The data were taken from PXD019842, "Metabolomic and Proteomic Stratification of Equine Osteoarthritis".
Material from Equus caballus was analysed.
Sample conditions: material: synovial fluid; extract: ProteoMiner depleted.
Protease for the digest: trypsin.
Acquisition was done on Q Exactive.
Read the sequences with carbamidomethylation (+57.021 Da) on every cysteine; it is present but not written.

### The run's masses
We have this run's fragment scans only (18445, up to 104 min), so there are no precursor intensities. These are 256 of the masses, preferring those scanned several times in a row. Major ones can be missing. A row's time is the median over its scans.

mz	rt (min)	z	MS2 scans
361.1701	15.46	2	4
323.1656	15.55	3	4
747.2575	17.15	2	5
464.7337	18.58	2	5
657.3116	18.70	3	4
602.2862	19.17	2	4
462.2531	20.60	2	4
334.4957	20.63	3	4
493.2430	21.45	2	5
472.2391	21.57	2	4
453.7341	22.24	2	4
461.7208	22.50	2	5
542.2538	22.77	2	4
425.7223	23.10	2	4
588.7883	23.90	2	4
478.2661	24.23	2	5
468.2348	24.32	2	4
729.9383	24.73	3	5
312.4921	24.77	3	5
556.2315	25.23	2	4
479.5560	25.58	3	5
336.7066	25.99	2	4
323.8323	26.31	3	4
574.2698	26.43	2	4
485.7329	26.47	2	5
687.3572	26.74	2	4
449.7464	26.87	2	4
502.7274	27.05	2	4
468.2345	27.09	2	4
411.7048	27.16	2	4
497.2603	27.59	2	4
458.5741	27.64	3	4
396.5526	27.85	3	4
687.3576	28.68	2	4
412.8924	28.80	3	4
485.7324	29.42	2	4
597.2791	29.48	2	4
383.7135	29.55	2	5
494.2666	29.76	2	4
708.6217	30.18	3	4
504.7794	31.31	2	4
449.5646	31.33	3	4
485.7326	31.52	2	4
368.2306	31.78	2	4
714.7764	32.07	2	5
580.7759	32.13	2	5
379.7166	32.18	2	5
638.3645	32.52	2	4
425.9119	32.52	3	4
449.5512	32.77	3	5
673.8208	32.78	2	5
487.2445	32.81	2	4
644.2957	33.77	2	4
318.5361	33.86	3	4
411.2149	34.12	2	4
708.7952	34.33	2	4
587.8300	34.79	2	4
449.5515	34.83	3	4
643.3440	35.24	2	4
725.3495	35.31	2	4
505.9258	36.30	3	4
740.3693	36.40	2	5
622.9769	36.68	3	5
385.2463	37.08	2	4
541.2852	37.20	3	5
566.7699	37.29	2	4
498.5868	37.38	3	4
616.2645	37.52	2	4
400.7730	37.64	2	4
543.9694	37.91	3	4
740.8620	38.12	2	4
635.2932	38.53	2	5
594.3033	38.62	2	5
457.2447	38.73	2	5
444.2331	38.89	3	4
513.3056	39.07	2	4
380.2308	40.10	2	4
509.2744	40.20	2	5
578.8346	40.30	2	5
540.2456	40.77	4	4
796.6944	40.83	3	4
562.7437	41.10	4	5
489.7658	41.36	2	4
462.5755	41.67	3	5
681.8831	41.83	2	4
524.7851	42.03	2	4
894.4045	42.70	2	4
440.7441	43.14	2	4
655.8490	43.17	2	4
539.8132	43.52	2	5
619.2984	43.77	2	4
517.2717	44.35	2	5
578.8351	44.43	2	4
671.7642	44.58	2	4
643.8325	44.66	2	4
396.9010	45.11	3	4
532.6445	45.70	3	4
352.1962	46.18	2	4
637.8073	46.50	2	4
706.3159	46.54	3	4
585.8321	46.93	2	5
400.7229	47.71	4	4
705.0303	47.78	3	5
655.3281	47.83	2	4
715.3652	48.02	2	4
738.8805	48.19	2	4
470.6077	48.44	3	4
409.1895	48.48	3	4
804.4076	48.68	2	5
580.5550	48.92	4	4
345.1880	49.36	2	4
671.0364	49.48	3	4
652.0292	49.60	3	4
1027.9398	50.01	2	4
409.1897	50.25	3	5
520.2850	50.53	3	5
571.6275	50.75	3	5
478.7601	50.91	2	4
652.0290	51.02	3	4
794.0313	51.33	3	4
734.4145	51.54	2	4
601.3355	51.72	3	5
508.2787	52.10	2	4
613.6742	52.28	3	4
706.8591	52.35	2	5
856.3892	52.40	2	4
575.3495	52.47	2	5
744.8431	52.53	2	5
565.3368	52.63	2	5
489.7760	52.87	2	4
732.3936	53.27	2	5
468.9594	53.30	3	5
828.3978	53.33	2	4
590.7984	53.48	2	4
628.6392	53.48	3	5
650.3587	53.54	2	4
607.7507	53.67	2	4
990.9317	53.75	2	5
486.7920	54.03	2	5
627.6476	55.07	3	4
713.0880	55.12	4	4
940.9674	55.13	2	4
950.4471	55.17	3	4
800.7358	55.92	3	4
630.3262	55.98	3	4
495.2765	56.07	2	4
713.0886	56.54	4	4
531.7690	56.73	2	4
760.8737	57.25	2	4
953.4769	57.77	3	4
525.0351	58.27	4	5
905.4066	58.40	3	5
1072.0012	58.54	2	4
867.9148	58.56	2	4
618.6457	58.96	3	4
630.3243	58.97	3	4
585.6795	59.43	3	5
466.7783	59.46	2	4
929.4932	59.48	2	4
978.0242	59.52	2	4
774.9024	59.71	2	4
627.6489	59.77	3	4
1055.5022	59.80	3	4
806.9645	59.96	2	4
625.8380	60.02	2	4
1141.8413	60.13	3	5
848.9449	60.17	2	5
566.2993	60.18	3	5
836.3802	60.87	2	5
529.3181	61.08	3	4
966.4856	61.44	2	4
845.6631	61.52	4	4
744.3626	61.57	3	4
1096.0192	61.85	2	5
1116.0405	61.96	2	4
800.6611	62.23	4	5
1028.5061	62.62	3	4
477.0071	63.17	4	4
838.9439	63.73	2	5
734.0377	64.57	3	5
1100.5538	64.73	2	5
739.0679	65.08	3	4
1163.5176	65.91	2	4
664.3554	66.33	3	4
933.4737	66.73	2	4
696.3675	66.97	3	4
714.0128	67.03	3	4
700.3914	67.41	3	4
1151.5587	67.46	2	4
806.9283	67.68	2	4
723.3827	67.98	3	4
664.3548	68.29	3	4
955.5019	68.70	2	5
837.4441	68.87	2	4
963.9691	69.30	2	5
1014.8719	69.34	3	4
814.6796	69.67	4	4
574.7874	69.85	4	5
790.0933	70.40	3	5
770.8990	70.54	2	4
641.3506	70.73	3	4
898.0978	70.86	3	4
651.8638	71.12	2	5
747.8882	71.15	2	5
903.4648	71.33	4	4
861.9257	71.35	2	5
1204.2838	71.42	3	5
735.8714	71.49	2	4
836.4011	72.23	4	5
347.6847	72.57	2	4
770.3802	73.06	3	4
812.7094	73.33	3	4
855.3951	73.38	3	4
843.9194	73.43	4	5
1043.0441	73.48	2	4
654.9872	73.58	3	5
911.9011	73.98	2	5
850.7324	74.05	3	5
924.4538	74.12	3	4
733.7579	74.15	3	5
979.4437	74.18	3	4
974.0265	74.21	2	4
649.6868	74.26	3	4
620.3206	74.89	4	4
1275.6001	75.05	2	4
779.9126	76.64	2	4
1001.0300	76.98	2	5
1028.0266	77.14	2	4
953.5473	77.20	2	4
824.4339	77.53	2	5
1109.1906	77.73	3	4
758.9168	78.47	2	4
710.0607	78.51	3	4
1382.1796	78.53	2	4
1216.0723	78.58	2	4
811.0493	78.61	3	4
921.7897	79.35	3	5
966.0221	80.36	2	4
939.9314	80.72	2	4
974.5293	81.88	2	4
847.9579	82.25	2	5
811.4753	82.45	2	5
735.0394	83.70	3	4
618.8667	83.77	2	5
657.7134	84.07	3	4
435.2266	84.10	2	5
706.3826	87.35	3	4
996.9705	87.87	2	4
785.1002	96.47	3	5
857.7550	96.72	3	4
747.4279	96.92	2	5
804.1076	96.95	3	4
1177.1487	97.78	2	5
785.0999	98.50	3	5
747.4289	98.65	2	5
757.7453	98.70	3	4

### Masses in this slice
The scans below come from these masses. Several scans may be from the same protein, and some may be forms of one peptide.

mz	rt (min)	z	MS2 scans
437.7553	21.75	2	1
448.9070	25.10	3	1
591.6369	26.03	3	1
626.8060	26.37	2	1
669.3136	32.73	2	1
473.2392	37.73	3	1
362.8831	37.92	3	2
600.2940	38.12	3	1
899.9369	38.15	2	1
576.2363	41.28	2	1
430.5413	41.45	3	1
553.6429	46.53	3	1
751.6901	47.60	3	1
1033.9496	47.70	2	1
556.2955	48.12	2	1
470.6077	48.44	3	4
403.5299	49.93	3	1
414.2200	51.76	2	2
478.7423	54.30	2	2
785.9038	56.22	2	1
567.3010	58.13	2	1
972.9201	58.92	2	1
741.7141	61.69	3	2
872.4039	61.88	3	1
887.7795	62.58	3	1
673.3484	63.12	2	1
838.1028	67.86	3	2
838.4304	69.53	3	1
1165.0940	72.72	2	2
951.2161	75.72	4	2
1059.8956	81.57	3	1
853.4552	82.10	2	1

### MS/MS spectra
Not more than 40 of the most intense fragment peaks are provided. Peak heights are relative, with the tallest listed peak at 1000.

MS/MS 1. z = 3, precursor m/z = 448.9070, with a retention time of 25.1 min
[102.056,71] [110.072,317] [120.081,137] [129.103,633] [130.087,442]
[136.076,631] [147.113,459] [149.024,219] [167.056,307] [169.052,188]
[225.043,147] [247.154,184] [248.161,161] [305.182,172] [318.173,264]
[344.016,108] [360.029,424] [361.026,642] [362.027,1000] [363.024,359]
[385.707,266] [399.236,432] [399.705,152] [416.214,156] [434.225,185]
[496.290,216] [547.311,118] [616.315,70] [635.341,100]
Match: LNRHNYIEGTK - firm
Peak identities:
147.113	y1 +K
248.161	y2 +T
305.182	y3 +G
434.225	y4 +E
547.311	y5 +I
616.315	y10++
635.341	b5
318.173	b5++
399.705	b6++ +Y
129.103	y1-H2O
130.087	y1-NH3
416.214	y4-H2O
102.056	E immonium
110.072	H immonium
136.076	Y immonium

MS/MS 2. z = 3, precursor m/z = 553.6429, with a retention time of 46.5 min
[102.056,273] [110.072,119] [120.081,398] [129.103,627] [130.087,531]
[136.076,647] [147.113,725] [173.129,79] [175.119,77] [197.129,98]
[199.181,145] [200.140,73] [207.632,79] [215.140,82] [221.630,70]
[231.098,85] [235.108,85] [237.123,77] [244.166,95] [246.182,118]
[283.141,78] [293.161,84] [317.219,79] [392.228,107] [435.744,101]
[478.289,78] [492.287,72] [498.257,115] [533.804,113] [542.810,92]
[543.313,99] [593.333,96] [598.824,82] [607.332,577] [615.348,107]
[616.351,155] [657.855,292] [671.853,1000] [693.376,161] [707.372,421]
Match: RREVLESLTEEAVK - firm
Peak identities:
147.113	y1 +K
246.182	y2 +V
317.219	y3 +A
221.630	b3++ +RRE
392.228	b6++ +VLE
435.744	b7++ +S
492.287	b8++ +L
542.810	b9++ +T
607.332	b10++ +E
671.853	b11++ +E
707.372	b12++ +A
129.103	y1-H2O
130.087	y1-NH3
533.804	b9-H2O++
598.824	b10-NH3++
197.129	internal-LT-H2O
215.140	internal-LT
231.098	internal-TE
102.056	E immonium
543.313	b9++ iso1

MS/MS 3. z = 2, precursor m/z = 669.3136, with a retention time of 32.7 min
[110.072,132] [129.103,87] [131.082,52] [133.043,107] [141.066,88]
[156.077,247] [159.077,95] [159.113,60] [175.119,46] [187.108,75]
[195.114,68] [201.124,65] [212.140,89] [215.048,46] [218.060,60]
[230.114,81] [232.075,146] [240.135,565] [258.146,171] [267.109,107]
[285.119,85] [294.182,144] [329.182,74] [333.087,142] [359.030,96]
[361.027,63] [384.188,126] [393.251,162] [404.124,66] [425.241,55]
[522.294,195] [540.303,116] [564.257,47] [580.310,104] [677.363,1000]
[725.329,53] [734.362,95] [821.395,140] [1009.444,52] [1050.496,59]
Match: GTVACGDPPVVEH - firm
Peak identities:
156.077	y1 +H
285.119	y2 +E
384.188	y3 +V
580.310	y5 +PV
677.363	y6 +P
1009.444	y9 +CGD
159.077	b2 +GT
258.146	b3 +V
329.182	b4 +A
267.109	y2-H2O
141.066	b2-H2O
240.135	b3-H2O
131.082	a2
195.114	internal-PP
201.124	internal-TV
218.060	internal-CG
232.075	internal-AC
294.182	internal-PPV
333.087	internal-CGD
393.251	internal-PPVV
404.124	internal-ACGD
425.241	internal-PVVE
522.294	internal-PPVVE
110.072	H immonium
133.043	C(cam) immonium

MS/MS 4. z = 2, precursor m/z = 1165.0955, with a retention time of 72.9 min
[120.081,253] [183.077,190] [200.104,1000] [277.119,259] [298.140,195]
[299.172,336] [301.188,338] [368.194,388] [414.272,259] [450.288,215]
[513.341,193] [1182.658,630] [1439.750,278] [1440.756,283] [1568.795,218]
Match: AQVSVFEEGAEPEAMLQVLGPK - good
Peak identities:
301.188	y3 +GPK
414.272	y4 +L
513.341	y5 +V
1182.658	y11
1439.750	y14 +GAE
1568.795	y15 +E
200.104	b2 +AQ
299.172	b3 +V
183.077	b2-NH3
368.194	b4-H2O
277.119	internal-FE
298.140	internal-AEP
120.081	F immonium
1440.756	y14 iso1

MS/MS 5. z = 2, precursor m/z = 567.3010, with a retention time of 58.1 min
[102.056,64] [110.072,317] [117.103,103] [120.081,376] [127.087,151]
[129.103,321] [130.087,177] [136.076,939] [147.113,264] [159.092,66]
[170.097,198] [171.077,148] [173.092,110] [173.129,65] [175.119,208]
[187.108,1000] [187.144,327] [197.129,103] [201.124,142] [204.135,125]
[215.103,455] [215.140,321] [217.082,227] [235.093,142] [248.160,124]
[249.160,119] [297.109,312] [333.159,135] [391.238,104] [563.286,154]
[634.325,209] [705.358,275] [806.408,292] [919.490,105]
Match: DVITAAGDMLK - firm
Peak identities:
147.113	y1 +K
391.238	y3 +ML
563.286	y5 +GD
634.325	y6 +A
705.358	y7 +A
806.408	y8 +T
919.490	y9 +I
215.103	b2 +DV
129.103	y1-H2O
130.087	y1-NH3
187.108	a2

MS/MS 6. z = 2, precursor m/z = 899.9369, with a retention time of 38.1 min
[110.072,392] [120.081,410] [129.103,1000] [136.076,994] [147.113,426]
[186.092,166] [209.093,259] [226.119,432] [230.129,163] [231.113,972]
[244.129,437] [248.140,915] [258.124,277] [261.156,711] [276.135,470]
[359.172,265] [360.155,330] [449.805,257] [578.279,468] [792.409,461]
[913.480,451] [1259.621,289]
Match: QFTYSSGHVTLSTENK - good
Peak identities:
147.113	y1 +K
261.156	y2 +N
578.279	y5 +STE
792.409	y7 +TL
1259.621	y12
276.135	b2 +QF
129.103	y1-H2O
244.129	y2-NH3
258.124	b2-H2O
359.172	b3-H2O
360.155	b3-NH3
248.140	a2
110.072	H immonium
120.081	F immonium
136.076	Y immonium

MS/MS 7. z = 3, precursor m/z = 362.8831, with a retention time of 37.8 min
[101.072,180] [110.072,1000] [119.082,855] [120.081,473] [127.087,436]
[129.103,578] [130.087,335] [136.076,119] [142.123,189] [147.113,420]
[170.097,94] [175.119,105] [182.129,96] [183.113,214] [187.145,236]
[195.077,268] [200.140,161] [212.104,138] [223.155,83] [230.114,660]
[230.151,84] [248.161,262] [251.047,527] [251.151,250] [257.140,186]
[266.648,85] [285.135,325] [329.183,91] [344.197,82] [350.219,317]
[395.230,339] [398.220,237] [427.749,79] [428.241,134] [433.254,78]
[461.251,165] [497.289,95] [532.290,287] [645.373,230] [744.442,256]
Match: ITQVLHFTK - firm
Peak identities:
147.113	y1 +K
248.161	y2 +T
395.230	y3 +F
532.290	y4 +H
266.648	y4++
645.373	y5 +L
744.442	y6 +V
129.103	y1-H2O
130.087	y1-NH3
230.151	y2-H2O
427.749	y7-H2O++
428.241	y7-NH3++
187.145	a2
329.183	internal-TQV
350.219	internal-VLH
398.220	internal-LHF
497.289	internal-VLHF
101.072	Q immonium
110.072	H immonium
120.081	F immonium

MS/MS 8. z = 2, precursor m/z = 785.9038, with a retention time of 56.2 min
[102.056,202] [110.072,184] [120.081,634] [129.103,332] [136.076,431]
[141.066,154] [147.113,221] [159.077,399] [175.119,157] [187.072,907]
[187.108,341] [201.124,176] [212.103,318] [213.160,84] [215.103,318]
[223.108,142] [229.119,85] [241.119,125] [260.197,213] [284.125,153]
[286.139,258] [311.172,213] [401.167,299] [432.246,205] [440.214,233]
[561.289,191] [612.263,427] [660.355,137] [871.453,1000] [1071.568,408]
Match: GEVDVSLPNVEGDLK - firm
Peak identities:
147.113	y1 +K
260.197	y2 +L
432.246	y4 +GD
561.289	y5 +E
660.355	y6 +V
871.453	y8 +PN
1071.568	y10 +SL
187.072	b2 +GE
286.139	b3 +V
401.167	b4 +D
129.103	y1-H2O
159.077	a2
187.108	internal-VS
201.124	internal-SL
212.103	internal-PN
215.103	internal-VD
229.119	internal-EV
311.172	internal-PNV
440.214	internal-PNVE
612.263	internal-PNVEGD
102.056	E immonium

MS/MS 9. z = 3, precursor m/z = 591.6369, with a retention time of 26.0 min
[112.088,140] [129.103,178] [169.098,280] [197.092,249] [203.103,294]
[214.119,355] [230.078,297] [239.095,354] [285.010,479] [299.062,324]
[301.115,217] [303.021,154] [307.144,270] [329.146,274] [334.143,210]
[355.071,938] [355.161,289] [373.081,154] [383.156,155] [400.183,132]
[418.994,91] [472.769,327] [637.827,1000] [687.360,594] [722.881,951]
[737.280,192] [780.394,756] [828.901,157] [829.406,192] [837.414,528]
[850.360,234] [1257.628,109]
Match: VNDAVTNDRVQTTRPS - good
Peak identities:
203.103	y2 +PS
472.769	y8++
637.827	y11++ +TND
687.360	y12++ +V
722.881	y13++ +A
780.394	y14++ +D
837.414	y15++ +N
214.119	b2 +VN
329.146	b3 +D
400.183	b4 +A
1257.628	y11-NH3
828.901	y15-NH3++
197.092	b2-NH3
383.156	b4-NH3
230.078	internal-ND
301.115	internal-NDA
112.088	R-NH3 immonium
829.406	y15-NH3++ iso1

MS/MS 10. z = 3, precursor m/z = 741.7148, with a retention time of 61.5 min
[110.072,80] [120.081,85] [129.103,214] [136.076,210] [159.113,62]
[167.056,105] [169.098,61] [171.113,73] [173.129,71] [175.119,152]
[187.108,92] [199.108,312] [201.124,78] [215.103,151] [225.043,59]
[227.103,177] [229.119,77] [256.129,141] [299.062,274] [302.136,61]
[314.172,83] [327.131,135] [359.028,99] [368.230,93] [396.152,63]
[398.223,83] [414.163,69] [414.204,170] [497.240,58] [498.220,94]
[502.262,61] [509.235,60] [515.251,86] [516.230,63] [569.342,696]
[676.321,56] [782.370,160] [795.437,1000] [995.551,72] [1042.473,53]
Match: VDVSDPDNSLSVSIPEPSPLR - good
Peak identities:
175.119	y1 +R
569.342	y5
795.437	y7 +PE
398.223	y7++
995.551	y9 +SI
215.103	b2 +VD
314.172	b3 +V
516.230	b5 +SD
1042.473	b10
368.230	y3-NH3
498.220	b5-H2O
187.108	a2
173.129	internal-SL-CO
199.108	internal-PE-CO
201.124	internal-SL
227.103	internal-PE
302.136	internal-DVS
327.131	internal-PDN
414.163	internal-PDNS

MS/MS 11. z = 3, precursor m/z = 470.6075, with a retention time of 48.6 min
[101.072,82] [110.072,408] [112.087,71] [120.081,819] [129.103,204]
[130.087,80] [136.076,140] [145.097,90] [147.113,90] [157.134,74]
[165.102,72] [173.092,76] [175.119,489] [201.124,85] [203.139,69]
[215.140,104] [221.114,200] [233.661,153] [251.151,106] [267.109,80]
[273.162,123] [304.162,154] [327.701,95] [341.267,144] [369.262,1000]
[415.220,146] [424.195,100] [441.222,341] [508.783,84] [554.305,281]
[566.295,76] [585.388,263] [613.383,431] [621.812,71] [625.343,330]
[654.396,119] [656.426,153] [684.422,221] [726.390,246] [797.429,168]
Match: RLVPFATALHER - firm
Peak identities:
175.119	y1 +R
304.162	y2 +E
441.222	y3 +H
221.114	y3++
554.305	y4 +L
625.343	y5 +A
726.390	y6 +T
797.429	y7 +A
369.262	b3 +RLV
233.661	b4++ +P
613.383	b5 +F
684.422	b6 +A
424.195	y3-NH3
341.267	a3
585.388	a5
656.426	a6
145.097	internal-AT-CO
173.092	internal-AT
251.151	internal-LH
267.109	internal-HE
110.072	H immonium
112.087	R-NH3 immonium
120.081	F immonium

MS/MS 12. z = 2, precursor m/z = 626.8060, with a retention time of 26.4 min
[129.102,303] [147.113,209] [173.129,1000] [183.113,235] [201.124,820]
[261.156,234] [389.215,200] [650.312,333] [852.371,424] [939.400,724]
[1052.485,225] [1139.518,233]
Match: ISLSSDSSSGANK - firm
Peak identities:
147.113	y1 +K
261.156	y2 +N
389.215	y4 +GA
650.312	y7 +SSS
852.371	y9 +SD
939.400	y10 +S
1052.485	y11 +L
1139.518	y12 +S
201.124	b2 +IS
129.102	y1-H2O
183.113	b2-H2O
173.129	a2

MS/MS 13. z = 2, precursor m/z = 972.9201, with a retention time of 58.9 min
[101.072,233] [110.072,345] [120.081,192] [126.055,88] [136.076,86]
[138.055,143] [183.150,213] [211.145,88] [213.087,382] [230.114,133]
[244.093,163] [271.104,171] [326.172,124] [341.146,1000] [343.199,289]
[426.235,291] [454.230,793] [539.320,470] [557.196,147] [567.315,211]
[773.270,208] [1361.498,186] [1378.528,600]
Match: LPDQLPMTEFSEGDNHD - good
Peak identities:
271.104	y2 +HD
557.196	y5 +GDN
773.270	y7 +SE
1378.528	y12
211.145	b2 +LP
326.172	b3 +D
454.230	b4 +Q
567.315	b5 +L
1361.498	y12-NH3
183.150	a2
426.235	a4
539.320	a5
213.087	internal-PD
244.093	internal-DQ
341.146	internal-PDQ
101.072	Q immonium
110.072	H immonium
120.081	F immonium

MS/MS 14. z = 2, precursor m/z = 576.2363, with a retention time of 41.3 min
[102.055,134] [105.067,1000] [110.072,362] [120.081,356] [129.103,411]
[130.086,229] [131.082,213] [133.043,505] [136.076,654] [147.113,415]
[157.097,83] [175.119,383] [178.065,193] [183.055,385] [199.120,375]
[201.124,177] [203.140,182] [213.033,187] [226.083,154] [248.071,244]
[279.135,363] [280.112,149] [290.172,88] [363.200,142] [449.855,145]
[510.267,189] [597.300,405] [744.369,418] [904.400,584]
Match: SCCFSFTSR - firm
Peak identities:
175.119	y1 +R
363.200	y3 +TS
510.267	y4 +F
597.300	y5 +S
744.369	y6 +F
904.400	y7 +C
248.071	b2 +SC
120.081	F immonium
133.043	C(cam) immonium

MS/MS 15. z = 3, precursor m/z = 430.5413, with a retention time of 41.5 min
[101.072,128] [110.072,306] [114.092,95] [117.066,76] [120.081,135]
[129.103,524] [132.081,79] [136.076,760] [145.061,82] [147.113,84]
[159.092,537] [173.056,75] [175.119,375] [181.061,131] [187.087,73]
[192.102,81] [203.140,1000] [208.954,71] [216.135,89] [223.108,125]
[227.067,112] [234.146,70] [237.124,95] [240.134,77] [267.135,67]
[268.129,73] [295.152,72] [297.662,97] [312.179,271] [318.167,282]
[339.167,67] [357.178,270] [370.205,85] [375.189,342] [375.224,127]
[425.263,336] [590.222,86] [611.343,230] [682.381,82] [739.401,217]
Match: QDGSYGAWLHR - firm
Peak identities:
175.119	y1 +R
312.179	y2 +H
425.263	y3 +L
611.343	y4 +W
682.381	y5 +A
739.401	y6 +G
370.205	y6++
295.152	y2-NH3
297.662	y4-NH3++
227.067	b2-NH3
590.222	b6-H2O
101.072	a1
117.066	internal-GS-CO
145.061	internal-GS
173.056	internal-DG
110.072	H immonium
136.076	Y immonium
159.092	W immonium

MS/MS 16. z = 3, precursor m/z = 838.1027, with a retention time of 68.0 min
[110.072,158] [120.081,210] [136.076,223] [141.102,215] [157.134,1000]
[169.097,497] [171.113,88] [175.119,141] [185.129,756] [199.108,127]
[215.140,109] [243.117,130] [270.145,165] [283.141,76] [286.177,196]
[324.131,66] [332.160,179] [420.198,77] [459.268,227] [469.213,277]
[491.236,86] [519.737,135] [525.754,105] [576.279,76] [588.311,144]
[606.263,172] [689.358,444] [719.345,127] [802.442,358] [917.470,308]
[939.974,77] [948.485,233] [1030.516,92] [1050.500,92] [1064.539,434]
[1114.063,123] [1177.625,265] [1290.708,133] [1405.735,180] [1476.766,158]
Match: AITPAYPANHADIIFDITEGNLR - firm
Peak identities:
175.119	y1 +R
459.268	y4 +GNL
588.311	y5 +E
689.358	y6 +T
802.442	y7 +I
917.470	y8 +D
1064.539	y9 +F
1177.625	y10 +I
1290.708	y11 +I
1405.735	y12 +D
1476.766	y13 +A
948.485	y17++
1114.063	y20++ +PAY
185.129	b2 +AI
286.177	b3 +T
939.974	y17-NH3++
157.134	a2
141.102	internal-PA-CO
169.097	internal-PA
171.113	internal-TP-CO
199.108	internal-TP
215.140	internal-IT
270.145	internal-TPA
283.141	internal-PAN
324.131	internal-HAD
332.160	internal-PAY
420.198	internal-PANH
491.236	internal-PANHA
606.263	internal-PANHAD
110.072	H immonium
120.081	F immonium
136.076	Y immonium

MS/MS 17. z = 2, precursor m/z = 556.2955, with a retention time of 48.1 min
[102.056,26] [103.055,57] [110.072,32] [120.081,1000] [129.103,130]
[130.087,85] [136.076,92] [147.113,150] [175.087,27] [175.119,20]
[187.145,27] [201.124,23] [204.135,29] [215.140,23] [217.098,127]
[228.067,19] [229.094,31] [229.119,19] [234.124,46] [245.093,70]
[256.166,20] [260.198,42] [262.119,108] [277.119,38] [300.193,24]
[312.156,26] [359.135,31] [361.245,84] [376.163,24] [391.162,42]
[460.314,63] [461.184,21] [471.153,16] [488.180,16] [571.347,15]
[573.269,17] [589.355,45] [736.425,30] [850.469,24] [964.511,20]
Match: FNNFEVTIK - firm
Peak identities:
147.113	y1 +K
260.198	y2 +I
361.245	y3 +T
460.314	y4 +V
589.355	y5 +E
736.425	y6 +F
850.469	y7 +N
964.511	y8 +N
262.119	b2 +FN
376.163	b3 +N
129.103	y1-H2O
130.087	y1-NH3
571.347	y5-H2O
245.093	b2-NH3
359.135	b3-NH3
234.124	a2
187.145	internal-TI-CO
201.124	internal-VT
215.140	internal-TI
229.094	internal-NN
229.119	internal-EV
277.119	internal-FE
391.162	internal-NFE
102.056	E immonium
120.081	F immonium

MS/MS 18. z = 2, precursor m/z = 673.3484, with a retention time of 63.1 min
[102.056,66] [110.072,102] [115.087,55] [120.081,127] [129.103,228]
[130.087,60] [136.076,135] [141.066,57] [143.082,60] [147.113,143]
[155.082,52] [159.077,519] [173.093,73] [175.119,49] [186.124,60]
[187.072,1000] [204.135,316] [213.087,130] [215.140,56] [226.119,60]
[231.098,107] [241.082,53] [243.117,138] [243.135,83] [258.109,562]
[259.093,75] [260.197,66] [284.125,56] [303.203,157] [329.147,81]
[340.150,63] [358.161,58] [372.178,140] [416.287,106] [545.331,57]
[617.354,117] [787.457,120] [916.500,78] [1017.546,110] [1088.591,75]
Match: DAAATELEELVGK - firm
Peak identities:
147.113	y1 +K
204.135	y2 +G
303.203	y3 +V
416.287	y4 +L
545.331	y5 +E
787.457	y7 +LE
916.500	y8 +E
1017.546	y9 +T
1088.591	y10 +A
187.072	b2 +DA
258.109	b3 +A
329.147	b4 +A
129.103	y1-H2O
130.087	y1-NH3
186.124	y2-H2O
159.077	a2
115.087	internal-AA-CO
143.082	internal-AA
155.082	internal-AT-H2O
173.093	internal-AT
213.087	internal-TE-H2O
215.140	internal-EL-CO
231.098	internal-TE
241.082	internal-EE-H2O
243.135	internal-EL
259.093	internal-EE
372.178	internal-ELE
102.056	E immonium

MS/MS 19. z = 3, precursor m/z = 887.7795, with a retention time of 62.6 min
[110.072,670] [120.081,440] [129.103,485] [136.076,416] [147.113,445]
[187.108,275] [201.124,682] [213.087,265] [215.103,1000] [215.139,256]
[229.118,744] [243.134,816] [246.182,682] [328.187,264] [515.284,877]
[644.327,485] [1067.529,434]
Match: VDLEAPSLGVHMESPDLNIEGPDVK - good
Peak identities:
147.113	y1 +K
246.182	y2 +V
515.284	y5 +GPD
644.327	y6 +E
1067.529	y20++
215.103	b2 +VD
328.187	b3 +L
129.103	y1-H2O
187.108	a2
201.124	internal-SL
213.087	internal-PD
215.139	internal-LE-CO
229.118	internal-DL
243.134	internal-LE
110.072	H immonium

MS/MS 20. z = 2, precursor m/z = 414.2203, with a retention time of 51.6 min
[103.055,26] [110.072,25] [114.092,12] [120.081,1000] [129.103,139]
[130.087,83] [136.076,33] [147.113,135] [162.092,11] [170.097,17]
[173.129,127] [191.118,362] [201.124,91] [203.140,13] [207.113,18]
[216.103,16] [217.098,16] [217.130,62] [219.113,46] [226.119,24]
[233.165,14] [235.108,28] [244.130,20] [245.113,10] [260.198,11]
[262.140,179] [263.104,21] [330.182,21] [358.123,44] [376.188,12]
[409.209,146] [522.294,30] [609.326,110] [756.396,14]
Match: AFSLFDK - good
Peak identities:
147.113	y1 +K
262.140	y2 +D
409.209	y3 +F
522.294	y4 +L
609.326	y5 +S
756.396	y6 +F
219.113	b2 +AF
129.103	y1-H2O
130.087	y1-NH3
244.130	y2-H2O
245.113	y2-NH3
191.118	a2
173.129	internal-SL-CO
201.124	internal-SL
207.113	internal-FS-CO
217.098	internal-FS-H2O
235.108	internal-FS
263.104	internal-FD
376.188	internal-LFD
120.081	F immonium

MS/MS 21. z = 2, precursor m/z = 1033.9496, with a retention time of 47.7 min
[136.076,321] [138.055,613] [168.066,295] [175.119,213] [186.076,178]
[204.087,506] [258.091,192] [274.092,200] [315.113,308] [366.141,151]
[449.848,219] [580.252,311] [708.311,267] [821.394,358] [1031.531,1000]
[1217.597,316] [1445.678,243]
Match: CGPCFNNGEPILQGTSCR - good
Peak identities:
175.119	y1 +R
580.252	y5
708.311	y6 +Q
821.394	y7 +L
1031.531	y9 +PI
1217.597	y11 +GE
1445.678	y13 +NN
315.113	b3 +CGP
258.091	internal-PC

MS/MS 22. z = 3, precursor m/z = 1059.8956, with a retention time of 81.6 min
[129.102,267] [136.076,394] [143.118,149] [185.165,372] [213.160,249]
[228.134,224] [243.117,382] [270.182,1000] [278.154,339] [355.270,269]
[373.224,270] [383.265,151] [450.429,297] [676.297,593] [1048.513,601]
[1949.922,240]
Match: LVGIVQALYLGTPASFEAAVEPFKPDADMK - tentative
Peak identities:
278.154	y2 +MK
676.297	y6
1048.513	y9 +PFK
1949.922	y18
213.160	b2 +LV
270.182	b3 +G
383.265	b4 +I
129.102	y1-H2O
185.165	a2
355.270	a4
228.134	internal-VQ
373.224	internal-PFK
136.076	Y immonium

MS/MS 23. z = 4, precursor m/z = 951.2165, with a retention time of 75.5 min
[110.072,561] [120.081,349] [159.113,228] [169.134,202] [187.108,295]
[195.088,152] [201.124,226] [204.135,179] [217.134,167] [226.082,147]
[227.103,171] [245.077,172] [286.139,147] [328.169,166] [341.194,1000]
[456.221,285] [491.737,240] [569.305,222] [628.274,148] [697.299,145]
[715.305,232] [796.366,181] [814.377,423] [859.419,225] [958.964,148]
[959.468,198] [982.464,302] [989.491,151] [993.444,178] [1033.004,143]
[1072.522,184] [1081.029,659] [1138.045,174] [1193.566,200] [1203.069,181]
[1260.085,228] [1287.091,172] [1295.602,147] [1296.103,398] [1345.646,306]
Match: VSN[+0.9840]GAGPMVVSLVADENPFAQGALRSEDCFILDHGK - tentative
Peak identities:
204.135	y2 +GK
341.194	y3 +H
456.221	y4 +D
569.305	y5 +L
989.491	y8 +CFI
859.419	y15++
958.964	y17++ +AQ
1081.029	y19++ +PF
1138.045	y20++ +N
1260.085	y22++ +DE
1295.602	y23++ +A
187.108	b2 +VS
715.305	b8
814.377	b9 +V
1072.522	y19-NH3++
1193.566	y21-H2O++
1287.091	y23-NH3++
697.299	b8-H2O
796.366	b9-H2O
982.464	b11-H2O
159.113	a2
195.088	internal-HG
201.124	internal-SL
245.077	internal-DE
286.139	internal-VAD
328.169	internal-PMV
110.072	H immonium
120.081	F immonium
959.468	y17++ iso1
1296.103	y23++ iso1

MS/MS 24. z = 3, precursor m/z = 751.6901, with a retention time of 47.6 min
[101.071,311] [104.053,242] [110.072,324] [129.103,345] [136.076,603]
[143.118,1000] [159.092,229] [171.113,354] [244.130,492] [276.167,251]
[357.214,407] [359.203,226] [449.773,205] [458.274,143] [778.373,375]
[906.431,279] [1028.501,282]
Match: AVSDRELQEMSTQGSNYIN[-17.0265]K - speculative
Peak identities:
244.130	y2 +N[-17.0265]K
357.214	y3 +I
778.373	y7
906.431	y8 +Q
171.113	b2 +AV
1028.501	b9
129.103	y1-H2O
143.118	a2
101.071	Q immonium
104.053	M immonium
136.076	Y immonium

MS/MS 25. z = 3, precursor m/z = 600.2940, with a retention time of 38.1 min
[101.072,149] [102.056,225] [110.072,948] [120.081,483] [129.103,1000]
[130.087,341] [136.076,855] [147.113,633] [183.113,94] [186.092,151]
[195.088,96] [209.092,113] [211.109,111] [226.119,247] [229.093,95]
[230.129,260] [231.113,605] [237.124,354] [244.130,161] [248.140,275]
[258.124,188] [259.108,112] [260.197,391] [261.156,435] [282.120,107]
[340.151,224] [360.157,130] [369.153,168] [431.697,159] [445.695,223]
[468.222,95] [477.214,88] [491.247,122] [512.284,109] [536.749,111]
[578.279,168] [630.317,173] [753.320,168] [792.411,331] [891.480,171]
Same neutral mass as scan 6, in a different charge state and at about the same time. Recurring here: scan 6's y1, y2, y5 and y7.
Match: QFTYSSGHVTLSTENK - good
Peak identities:
147.113	y1 +K
261.156	y2 +N
491.247	y4 +TE
578.279	y5 +S
792.411	y7 +TL
891.480	y8 +V
630.317	y12++
129.103	y1-H2O
130.087	y1-NH3
244.130	y2-NH3
237.124	y4-H2O++
258.124	b2-H2O
259.108	b2-NH3
360.157	b3-NH3
753.320	b7-H2O
445.695	b8-H2O++
101.072	a1
248.140	a2
195.088	internal-GH
282.120	internal-SGH
369.153	internal-SSGH
102.056	E immonium
110.072	H immonium
120.081	F immonium
136.076	Y immonium

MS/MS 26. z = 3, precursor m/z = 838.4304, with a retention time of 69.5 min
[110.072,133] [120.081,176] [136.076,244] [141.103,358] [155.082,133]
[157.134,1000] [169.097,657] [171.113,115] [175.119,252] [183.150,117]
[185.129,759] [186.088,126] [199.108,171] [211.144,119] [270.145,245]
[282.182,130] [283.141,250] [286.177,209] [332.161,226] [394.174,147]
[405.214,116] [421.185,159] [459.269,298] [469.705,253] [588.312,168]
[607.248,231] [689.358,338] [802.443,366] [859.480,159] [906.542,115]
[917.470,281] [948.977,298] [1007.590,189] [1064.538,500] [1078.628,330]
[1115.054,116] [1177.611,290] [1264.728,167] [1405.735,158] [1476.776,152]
Compared with scan 16, the neutral mass is about 0.98 Da heavier. Recurring here: that scan's y4, y5, y6, y7, y8, y9, y12 and y13. Moved by the same mass, divided by the ion's charge: that scan's y17++ to 948.977.
Match: AITPAYPAN[+0.9840]HADIIFDITEGNLR - good
Peak identities:
175.119	y1 +R
459.269	y4 +GNL
588.312	y5 +E
689.358	y6 +T
802.443	y7 +I
917.470	y8 +D
1064.538	y9 +F
1405.735	y12 +DII
1476.776	y13 +A
948.977	y17++
185.129	b2 +AI
286.177	b3 +T
157.134	a2
141.103	internal-PA-CO
169.097	internal-PA
171.113	internal-TP-CO
199.108	internal-TP
270.145	internal-TPA
332.161	internal-PAY
421.185	internal-PAN[+0.9840]H
607.248	internal-PAN[+0.9840]HAD
110.072	H immonium
120.081	F immonium
136.076	Y immonium

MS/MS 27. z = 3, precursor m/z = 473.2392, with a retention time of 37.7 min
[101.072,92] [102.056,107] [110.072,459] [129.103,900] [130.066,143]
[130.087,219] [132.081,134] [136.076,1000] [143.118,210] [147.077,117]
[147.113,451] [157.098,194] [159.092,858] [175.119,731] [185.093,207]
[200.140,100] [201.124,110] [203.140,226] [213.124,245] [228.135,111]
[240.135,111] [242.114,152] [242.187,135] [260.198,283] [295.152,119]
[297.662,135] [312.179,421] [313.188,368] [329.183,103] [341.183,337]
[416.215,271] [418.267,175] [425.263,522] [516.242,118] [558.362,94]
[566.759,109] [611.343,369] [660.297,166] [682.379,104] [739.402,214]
Compared with scan 15, this peptide measures about 128.09 Da heavier. Recurring here: scan 15's y1, y2, y3, y4, y5 and y6.
Match: KQDGSYGAWLHR - firm
Peak identities:
175.119	y1 +R
312.179	y2 +H
425.263	y3 +L
611.343	y4 +W
682.379	y5 +A
739.402	y6 +G
516.242	b5
295.152	y2-NH3
297.662	y4-NH3++
240.135	b2-NH3
101.072	Q immonium
110.072	H immonium
136.076	Y immonium
159.092	W immonium

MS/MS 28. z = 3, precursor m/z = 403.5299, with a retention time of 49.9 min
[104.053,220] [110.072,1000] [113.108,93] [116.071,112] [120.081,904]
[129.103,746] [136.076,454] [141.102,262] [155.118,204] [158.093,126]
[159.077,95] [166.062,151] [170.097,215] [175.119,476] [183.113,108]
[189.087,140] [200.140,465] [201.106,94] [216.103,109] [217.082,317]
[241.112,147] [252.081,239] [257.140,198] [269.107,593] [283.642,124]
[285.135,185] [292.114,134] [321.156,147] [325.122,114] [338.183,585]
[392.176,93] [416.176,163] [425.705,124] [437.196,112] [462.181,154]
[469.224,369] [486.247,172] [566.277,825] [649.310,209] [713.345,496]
Match: NIMHFPMYR - firm
Peak identities:
175.119	y1 +R
338.183	y2 +Y
469.224	y3 +M
566.277	y4 +P
283.642	y4++
713.345	y5 +F
425.705	y6++ +H
158.093	y1-NH3
321.156	y2-NH3
200.140	a2
241.112	internal-MH-CO
257.140	internal-HF-CO
269.107	internal-MH
285.135	internal-HF
416.176	internal-MHF
104.053	M immonium
110.072	H immonium
120.081	F immonium
136.076	Y immonium

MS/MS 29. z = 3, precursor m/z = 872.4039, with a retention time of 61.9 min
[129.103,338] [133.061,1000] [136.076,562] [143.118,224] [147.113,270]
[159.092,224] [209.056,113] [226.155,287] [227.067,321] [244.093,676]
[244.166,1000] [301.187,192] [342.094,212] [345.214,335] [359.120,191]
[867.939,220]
Match: DQDSYCLCSN[+0.9840]GRQTVSWLVTPK - tentative
Peak identities:
147.113	y1 +K
244.166	y2 +P
345.214	y3 +T
244.093	b2 +DQ
359.120	b3 +D
129.103	y1-H2O
226.155	y2-H2O
227.067	b2-NH3
342.094	b3-NH3
136.076	Y immonium
159.092	W immonium

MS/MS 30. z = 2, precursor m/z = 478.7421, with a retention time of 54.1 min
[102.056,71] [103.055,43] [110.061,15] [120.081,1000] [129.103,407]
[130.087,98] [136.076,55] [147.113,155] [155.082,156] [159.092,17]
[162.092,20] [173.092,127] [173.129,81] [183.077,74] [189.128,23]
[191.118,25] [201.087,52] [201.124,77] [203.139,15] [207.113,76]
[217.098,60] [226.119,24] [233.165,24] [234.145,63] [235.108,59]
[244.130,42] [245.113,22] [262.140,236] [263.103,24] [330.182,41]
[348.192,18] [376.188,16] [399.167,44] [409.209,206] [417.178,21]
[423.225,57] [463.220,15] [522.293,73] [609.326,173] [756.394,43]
Compared with scan 20, this peptide measures about 129.04 Da heavier. Shared peaks include scan 20's y1, y2, y3, y4, y5 and y6.
Match: EAFSLFDK - firm
Peak identities:
147.113	y1 +K
262.140	y2 +D
409.209	y3 +F
522.293	y4 +L
609.326	y5 +S
756.394	y6 +F
201.087	b2 +EA
129.103	y1-H2O
130.087	y1-NH3
244.130	y2-H2O
245.113	y2-NH3
183.077	b2-H2O
417.178	b4-H2O
102.056	a1
173.092	a2
173.129	internal-SL-CO
201.124	internal-SL
207.113	internal-FS-CO
217.098	internal-FS-H2O
235.108	internal-FS
263.103	internal-FD
330.182	internal-FSL-H2O
348.192	internal-FSL
376.188	internal-LFD
463.220	internal-SLFD
120.081	F immonium

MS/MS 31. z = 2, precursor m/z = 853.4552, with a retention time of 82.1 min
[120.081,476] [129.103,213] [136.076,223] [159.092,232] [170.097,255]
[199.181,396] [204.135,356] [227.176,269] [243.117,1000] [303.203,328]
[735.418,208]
Match: LLDTWDQVFVWVGK - good
Peak identities:
204.135	y2 +GK
303.203	y3 +V
735.418	y6 +FVW
227.176	b2 +LL
129.103	y1-H2O
199.181	a2
120.081	F immonium
159.092	W immonium

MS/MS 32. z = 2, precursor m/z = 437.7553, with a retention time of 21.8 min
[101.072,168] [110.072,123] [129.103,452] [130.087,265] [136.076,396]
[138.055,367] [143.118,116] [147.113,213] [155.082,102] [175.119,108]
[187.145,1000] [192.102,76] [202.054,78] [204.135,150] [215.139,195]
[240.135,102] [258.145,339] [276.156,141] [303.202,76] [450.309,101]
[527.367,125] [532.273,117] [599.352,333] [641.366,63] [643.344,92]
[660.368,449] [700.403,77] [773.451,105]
Match: TLLRDEK - fair
Peak identities:
147.113	y1 +K
276.156	y2 +E
660.368	y5 +LRD
773.451	y6 +L
215.139	b2 +TL
599.352	b5 +LRD
129.103	y1-H2O
130.087	y1-NH3
258.145	y2-H2O
643.344	y5-NH3
187.145	a2

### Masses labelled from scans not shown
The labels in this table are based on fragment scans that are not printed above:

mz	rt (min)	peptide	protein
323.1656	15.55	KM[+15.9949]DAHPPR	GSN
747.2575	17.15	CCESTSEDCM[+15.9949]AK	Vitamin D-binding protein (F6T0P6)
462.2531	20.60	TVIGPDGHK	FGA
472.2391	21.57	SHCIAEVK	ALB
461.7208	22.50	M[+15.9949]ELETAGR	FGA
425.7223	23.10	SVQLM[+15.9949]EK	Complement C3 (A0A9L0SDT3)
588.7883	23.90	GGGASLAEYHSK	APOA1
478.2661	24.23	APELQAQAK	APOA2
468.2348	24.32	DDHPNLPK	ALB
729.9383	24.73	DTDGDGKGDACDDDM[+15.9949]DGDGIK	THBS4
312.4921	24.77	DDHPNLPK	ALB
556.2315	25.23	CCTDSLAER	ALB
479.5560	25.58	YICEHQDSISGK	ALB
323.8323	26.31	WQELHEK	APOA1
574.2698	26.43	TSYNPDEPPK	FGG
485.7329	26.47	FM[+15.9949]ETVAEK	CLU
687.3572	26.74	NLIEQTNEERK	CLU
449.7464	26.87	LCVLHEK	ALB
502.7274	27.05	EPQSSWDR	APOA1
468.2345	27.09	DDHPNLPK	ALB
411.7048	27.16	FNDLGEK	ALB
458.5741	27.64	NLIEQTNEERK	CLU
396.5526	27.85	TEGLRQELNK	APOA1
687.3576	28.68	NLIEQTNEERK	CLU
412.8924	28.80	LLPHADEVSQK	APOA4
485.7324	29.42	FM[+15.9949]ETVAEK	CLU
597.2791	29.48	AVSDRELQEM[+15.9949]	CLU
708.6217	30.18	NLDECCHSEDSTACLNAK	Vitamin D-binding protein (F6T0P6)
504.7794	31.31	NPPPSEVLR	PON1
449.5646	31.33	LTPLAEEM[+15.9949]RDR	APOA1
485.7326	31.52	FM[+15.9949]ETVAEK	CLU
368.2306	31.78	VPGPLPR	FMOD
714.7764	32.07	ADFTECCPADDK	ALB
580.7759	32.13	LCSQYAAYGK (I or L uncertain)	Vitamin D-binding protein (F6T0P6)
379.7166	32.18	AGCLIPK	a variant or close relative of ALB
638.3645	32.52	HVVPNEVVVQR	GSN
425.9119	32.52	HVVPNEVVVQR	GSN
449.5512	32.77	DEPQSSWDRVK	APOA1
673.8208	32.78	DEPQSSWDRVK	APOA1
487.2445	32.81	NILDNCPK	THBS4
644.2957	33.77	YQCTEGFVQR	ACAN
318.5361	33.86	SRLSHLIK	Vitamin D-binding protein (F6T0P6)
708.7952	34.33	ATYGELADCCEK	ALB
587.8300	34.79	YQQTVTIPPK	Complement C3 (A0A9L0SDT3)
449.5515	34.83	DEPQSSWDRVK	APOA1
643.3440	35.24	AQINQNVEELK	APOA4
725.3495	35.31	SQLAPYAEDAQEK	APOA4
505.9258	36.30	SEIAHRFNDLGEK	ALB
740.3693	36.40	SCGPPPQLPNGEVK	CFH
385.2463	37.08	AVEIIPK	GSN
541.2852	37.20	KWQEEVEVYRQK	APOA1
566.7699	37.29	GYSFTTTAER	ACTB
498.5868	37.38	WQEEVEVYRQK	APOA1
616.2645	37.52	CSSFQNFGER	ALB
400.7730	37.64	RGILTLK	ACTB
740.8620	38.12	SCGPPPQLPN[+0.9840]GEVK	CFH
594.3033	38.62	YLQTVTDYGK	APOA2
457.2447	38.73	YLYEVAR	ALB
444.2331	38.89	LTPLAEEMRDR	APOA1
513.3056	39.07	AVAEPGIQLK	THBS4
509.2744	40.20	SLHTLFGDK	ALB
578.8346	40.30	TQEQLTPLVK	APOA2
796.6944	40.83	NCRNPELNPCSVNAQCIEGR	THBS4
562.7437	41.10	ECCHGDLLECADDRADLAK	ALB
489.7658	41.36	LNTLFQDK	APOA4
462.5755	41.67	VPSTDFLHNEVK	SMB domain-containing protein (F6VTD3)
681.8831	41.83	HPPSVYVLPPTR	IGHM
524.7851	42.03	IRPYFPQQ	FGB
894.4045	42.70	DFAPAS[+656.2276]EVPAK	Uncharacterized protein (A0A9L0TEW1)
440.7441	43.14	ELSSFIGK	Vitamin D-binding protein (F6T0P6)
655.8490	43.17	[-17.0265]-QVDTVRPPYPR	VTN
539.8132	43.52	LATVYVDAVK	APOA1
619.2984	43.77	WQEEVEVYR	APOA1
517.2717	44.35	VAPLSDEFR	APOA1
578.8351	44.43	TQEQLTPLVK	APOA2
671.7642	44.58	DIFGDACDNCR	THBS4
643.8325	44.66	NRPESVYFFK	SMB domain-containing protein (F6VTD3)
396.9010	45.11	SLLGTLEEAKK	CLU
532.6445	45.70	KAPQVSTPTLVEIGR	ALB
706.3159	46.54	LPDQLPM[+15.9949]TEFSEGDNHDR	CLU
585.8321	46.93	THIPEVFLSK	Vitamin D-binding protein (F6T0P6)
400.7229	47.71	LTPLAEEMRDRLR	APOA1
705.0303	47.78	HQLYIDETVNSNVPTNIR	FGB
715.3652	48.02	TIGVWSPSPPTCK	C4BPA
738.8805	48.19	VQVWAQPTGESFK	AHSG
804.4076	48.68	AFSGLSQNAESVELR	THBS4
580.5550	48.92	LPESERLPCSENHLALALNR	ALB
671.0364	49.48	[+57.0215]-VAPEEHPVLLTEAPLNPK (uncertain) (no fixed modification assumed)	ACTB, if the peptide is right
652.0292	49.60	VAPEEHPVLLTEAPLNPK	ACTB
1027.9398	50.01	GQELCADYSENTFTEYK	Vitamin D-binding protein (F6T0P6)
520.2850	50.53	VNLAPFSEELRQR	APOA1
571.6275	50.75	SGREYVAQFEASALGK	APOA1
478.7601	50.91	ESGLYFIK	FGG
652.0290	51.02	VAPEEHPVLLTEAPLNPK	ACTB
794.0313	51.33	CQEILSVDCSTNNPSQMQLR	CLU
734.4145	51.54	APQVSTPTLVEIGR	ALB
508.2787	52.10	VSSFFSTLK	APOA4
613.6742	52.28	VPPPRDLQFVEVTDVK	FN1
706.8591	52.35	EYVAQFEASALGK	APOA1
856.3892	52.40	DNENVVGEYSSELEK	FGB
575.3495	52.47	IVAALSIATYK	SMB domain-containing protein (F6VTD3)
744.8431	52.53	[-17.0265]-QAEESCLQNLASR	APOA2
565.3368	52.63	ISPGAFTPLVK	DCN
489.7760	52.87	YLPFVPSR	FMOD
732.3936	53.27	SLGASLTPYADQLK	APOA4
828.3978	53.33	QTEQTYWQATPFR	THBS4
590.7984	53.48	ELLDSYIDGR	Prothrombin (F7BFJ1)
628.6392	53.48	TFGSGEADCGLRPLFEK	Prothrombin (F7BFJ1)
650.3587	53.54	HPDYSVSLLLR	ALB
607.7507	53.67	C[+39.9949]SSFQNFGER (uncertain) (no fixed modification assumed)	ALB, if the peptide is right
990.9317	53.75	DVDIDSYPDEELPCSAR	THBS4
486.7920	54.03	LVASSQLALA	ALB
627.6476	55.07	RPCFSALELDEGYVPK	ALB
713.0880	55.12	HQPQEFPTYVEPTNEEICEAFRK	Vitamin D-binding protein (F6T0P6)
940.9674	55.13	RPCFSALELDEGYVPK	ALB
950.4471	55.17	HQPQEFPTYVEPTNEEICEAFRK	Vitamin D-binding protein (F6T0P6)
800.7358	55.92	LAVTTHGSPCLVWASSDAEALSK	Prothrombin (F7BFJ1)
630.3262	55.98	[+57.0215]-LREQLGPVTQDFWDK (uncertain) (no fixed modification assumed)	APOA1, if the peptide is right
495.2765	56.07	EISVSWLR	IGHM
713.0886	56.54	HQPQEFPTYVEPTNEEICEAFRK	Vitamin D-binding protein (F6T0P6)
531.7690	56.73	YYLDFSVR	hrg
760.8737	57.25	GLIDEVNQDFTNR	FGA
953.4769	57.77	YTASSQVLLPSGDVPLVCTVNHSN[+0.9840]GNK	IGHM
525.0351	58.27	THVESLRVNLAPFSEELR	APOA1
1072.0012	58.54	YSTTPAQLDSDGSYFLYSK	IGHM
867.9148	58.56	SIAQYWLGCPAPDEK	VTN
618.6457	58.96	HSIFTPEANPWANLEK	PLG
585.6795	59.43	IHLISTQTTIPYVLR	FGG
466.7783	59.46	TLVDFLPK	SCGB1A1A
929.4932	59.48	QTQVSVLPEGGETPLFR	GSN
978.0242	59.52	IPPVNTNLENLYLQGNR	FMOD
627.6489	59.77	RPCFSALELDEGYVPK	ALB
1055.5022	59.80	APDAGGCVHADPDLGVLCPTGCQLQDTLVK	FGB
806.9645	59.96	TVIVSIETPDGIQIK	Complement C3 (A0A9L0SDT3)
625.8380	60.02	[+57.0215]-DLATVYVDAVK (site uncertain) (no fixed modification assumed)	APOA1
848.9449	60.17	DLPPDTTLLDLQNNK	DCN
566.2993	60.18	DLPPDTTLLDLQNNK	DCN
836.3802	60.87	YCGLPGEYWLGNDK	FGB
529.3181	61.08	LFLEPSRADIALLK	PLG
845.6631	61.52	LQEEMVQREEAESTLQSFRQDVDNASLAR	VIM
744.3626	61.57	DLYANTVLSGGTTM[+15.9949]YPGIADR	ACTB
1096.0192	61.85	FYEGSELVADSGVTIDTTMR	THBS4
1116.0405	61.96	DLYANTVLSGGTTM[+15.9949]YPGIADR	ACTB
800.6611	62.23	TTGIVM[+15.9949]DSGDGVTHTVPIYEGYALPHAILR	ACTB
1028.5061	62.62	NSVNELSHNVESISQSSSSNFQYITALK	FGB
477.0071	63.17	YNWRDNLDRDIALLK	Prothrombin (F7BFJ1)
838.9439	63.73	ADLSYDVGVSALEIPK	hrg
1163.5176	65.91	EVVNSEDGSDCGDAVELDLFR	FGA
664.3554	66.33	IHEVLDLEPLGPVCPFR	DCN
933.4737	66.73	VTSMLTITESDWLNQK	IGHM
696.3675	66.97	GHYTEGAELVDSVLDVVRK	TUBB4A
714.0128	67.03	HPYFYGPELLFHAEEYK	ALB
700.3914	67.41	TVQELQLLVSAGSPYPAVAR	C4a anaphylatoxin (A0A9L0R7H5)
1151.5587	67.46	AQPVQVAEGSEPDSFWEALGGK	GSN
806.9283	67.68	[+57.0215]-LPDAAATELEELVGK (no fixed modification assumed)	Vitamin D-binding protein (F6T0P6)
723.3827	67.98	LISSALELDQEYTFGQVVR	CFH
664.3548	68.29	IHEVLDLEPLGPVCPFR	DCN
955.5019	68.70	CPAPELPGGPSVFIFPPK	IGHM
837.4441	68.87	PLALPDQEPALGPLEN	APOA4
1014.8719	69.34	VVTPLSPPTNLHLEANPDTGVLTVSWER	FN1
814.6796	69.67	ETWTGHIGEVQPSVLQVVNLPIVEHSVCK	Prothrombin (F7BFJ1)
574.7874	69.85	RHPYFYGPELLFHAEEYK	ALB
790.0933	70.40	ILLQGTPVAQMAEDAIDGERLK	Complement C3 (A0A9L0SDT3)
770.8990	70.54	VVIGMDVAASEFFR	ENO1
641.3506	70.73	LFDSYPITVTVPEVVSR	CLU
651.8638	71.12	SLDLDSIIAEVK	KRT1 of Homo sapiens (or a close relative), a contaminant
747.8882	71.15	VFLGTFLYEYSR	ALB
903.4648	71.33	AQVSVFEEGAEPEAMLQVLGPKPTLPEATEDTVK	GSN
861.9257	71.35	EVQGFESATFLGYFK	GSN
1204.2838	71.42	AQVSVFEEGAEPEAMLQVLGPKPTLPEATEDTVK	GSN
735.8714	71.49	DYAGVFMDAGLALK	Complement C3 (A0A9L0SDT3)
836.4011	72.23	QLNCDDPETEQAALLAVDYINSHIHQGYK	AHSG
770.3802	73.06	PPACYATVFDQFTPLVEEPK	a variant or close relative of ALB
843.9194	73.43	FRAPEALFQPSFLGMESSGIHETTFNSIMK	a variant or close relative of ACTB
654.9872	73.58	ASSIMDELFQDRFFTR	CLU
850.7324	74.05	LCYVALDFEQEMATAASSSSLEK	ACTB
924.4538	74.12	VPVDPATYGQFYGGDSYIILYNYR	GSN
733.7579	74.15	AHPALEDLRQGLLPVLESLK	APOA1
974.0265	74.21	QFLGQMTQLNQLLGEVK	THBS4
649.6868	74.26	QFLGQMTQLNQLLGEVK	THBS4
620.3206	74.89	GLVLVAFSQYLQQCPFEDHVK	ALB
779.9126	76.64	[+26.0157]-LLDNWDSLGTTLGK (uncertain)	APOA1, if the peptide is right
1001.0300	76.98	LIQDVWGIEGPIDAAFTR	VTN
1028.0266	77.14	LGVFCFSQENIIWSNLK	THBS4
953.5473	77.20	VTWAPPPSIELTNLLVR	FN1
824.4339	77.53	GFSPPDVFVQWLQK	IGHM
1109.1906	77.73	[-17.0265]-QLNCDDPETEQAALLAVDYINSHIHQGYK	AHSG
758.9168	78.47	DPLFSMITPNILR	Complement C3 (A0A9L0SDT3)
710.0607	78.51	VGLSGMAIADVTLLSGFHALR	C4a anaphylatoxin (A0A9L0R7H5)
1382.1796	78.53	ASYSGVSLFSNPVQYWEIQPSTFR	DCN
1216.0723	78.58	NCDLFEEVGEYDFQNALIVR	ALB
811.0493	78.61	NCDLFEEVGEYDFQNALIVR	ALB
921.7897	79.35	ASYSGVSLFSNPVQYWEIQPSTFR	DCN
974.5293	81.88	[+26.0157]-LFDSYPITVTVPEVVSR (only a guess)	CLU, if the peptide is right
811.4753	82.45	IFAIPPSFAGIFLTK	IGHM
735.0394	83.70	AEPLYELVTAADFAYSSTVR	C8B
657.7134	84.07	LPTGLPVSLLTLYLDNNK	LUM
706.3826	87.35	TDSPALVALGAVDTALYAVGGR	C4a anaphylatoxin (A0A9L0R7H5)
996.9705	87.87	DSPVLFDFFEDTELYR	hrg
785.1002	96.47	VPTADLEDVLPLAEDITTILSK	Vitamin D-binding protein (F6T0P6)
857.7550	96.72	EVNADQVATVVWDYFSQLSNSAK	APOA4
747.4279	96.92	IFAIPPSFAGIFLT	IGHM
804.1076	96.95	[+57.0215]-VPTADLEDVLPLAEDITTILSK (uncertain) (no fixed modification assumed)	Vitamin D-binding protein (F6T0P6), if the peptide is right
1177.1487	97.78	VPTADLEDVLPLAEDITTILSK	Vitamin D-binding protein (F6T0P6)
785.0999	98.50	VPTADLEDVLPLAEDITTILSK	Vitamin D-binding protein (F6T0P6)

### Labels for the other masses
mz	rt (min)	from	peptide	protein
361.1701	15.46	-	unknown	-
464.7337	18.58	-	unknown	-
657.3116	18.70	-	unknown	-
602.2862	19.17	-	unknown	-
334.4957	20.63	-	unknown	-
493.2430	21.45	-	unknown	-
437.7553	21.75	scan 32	TLLRDEK (uncertain)	TLN1, if the peptide is right
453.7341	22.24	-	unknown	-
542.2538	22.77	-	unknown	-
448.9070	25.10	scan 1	LNRHNYIEGTK	CNDP2
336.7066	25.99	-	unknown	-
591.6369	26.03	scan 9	VNDAVTNDRVQTTRPS	IGL
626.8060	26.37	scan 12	ISLSSDSSSGANK	PYGL
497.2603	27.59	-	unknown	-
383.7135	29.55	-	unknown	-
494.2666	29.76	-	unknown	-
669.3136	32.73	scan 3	GTVACGDPPVVEH	ACAN
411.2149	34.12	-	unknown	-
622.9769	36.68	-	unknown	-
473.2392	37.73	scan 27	KQDGSYGAWLHR	C4a anaphylatoxin (A0A9L0R7H5)
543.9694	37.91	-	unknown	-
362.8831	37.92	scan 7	ITQVLHFTK	C4a anaphylatoxin (A0A9L0R7H5)
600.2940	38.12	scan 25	QFTYSSGHVTLSTENK	Complement C5 (A0A9L0RMF3)
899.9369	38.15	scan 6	QFTYSSGHVTLSTENK	Complement C5 (A0A9L0RMF3)
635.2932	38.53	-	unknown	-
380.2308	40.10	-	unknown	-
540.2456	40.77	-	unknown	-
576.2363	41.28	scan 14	SCCFSFTSR	C-C motif chemokine (F6RLX6)
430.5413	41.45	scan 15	QDGSYGAWLHR	C4a anaphylatoxin (A0A9L0R7H5)
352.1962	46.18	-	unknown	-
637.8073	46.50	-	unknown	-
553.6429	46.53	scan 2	RREVLESLTEEAVK	A2M
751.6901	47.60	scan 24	AVSDRELQEMSTQGSNYIN[-17.0265]K (only a guess)	CLU, if the peptide is right
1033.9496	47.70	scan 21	CGPCFNNGEPILQGTSCR	C8A
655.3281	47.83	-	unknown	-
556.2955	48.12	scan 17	FNNFEVTIK	Complement C5 (A0A9L0RMF3)
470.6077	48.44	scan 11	RLVPFATALHER	APOA4
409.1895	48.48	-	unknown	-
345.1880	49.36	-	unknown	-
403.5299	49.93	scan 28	NIMHFPMYR	CLU
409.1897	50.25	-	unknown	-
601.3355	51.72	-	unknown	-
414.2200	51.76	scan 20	AFSLFDK	CALM1
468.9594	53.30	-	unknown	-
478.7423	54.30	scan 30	EAFSLFDK	CALM1
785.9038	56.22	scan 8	GEVDVSLPNVEGDLK	AHNAK
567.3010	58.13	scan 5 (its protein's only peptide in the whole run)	DVITAAGDMLK	PSAP (rests on one peptide)
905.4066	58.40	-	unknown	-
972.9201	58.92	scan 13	LPDQLPMTEFSEGDNHD	CLU
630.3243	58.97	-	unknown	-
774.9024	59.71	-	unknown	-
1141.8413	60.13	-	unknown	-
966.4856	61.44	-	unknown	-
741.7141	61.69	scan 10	VDVSDPDNSLSVSIPEPSPLR	ACAN
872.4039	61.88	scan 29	DQDSYCLCSN[+0.9840]GRQTVSWLVTPK (uncertain)	A2M, if the peptide is right
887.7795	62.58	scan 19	VDLEAPSLGVHMESPDLNIEGPDVK	AHNAK
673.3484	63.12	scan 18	DAAATELEELVGK	Vitamin D-binding protein (F6T0P6)
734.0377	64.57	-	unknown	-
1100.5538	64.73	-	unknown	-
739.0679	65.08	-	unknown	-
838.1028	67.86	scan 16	AITPAYPANHADIIFDITEGNLR	FBLN1
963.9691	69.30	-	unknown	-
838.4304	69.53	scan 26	AITPAYPAN[+0.9840]HADIIFDITEGNLR	FBLN1
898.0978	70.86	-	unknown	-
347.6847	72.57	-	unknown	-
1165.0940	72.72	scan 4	AQVSVFEEGAEPEAMLQVLGPK	GSN
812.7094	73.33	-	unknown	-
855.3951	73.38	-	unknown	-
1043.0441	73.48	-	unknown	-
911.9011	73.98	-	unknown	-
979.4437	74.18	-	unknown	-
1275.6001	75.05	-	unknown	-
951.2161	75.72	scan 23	VSN[+0.9840]GAGPMVVSLVADENPFAQGALRSEDCFILDHGK (only a guess)	GSN, if the peptide is right
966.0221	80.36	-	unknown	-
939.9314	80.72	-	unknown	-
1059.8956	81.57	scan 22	LVGIVQALYLGTPASFEAAVEPFKPDADMK (uncertain)	SCGB1A1A, if the peptide is right
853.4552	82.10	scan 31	LLDTWDQVFVWVGK	GSN
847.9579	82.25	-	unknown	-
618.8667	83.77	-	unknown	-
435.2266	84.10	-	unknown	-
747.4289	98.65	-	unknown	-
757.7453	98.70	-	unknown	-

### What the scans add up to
- Scans 3 and 10: 2 peptides of Aggrecan core protein (ACAN, F7C3C6). These scans cover residues 20-40 and 2578-2590 of its 2665 residues.
- Scans 4 and 31: 2 peptides of Gelsolin (GSN, Q28372). These scans cover residues 205-226 and 649-662 of its 731 residues. Scan 23 may belong here too.
- Scans 6, 17 and 25: 2 peptides of Complement C5 (C5, A0A9L0RMF3). These scans cover residues 63-78 and 243-251 of its 1679 residues.
- Scans 7, 15 and 27: 3 peptides of C4a anaphylatoxin (LOC100059239, A0A9L0R7H5). These scans cover residues 1061-1072 and 1647-1655 of its 1744 residues.
- Scans 8 and 19: 2 peptides of AHNAK nucleoprotein (AHNAK, A0A3Q2HJF2). These scans cover residues 3224-3238 and 4938-4962 of its 5885 residues.
- Scans 13 and 28: 2 peptides of Clusterin (CLU, Q29482). These scans cover residues 228-236 and 265-281 of its 449 residues. Scan 24 may belong here too.
- Scans 20 and 30: 2 peptides of Calmodulin 1 (CALM1, A0A3Q2HKL5). These scans cover residues 162-169 of its 296 residues.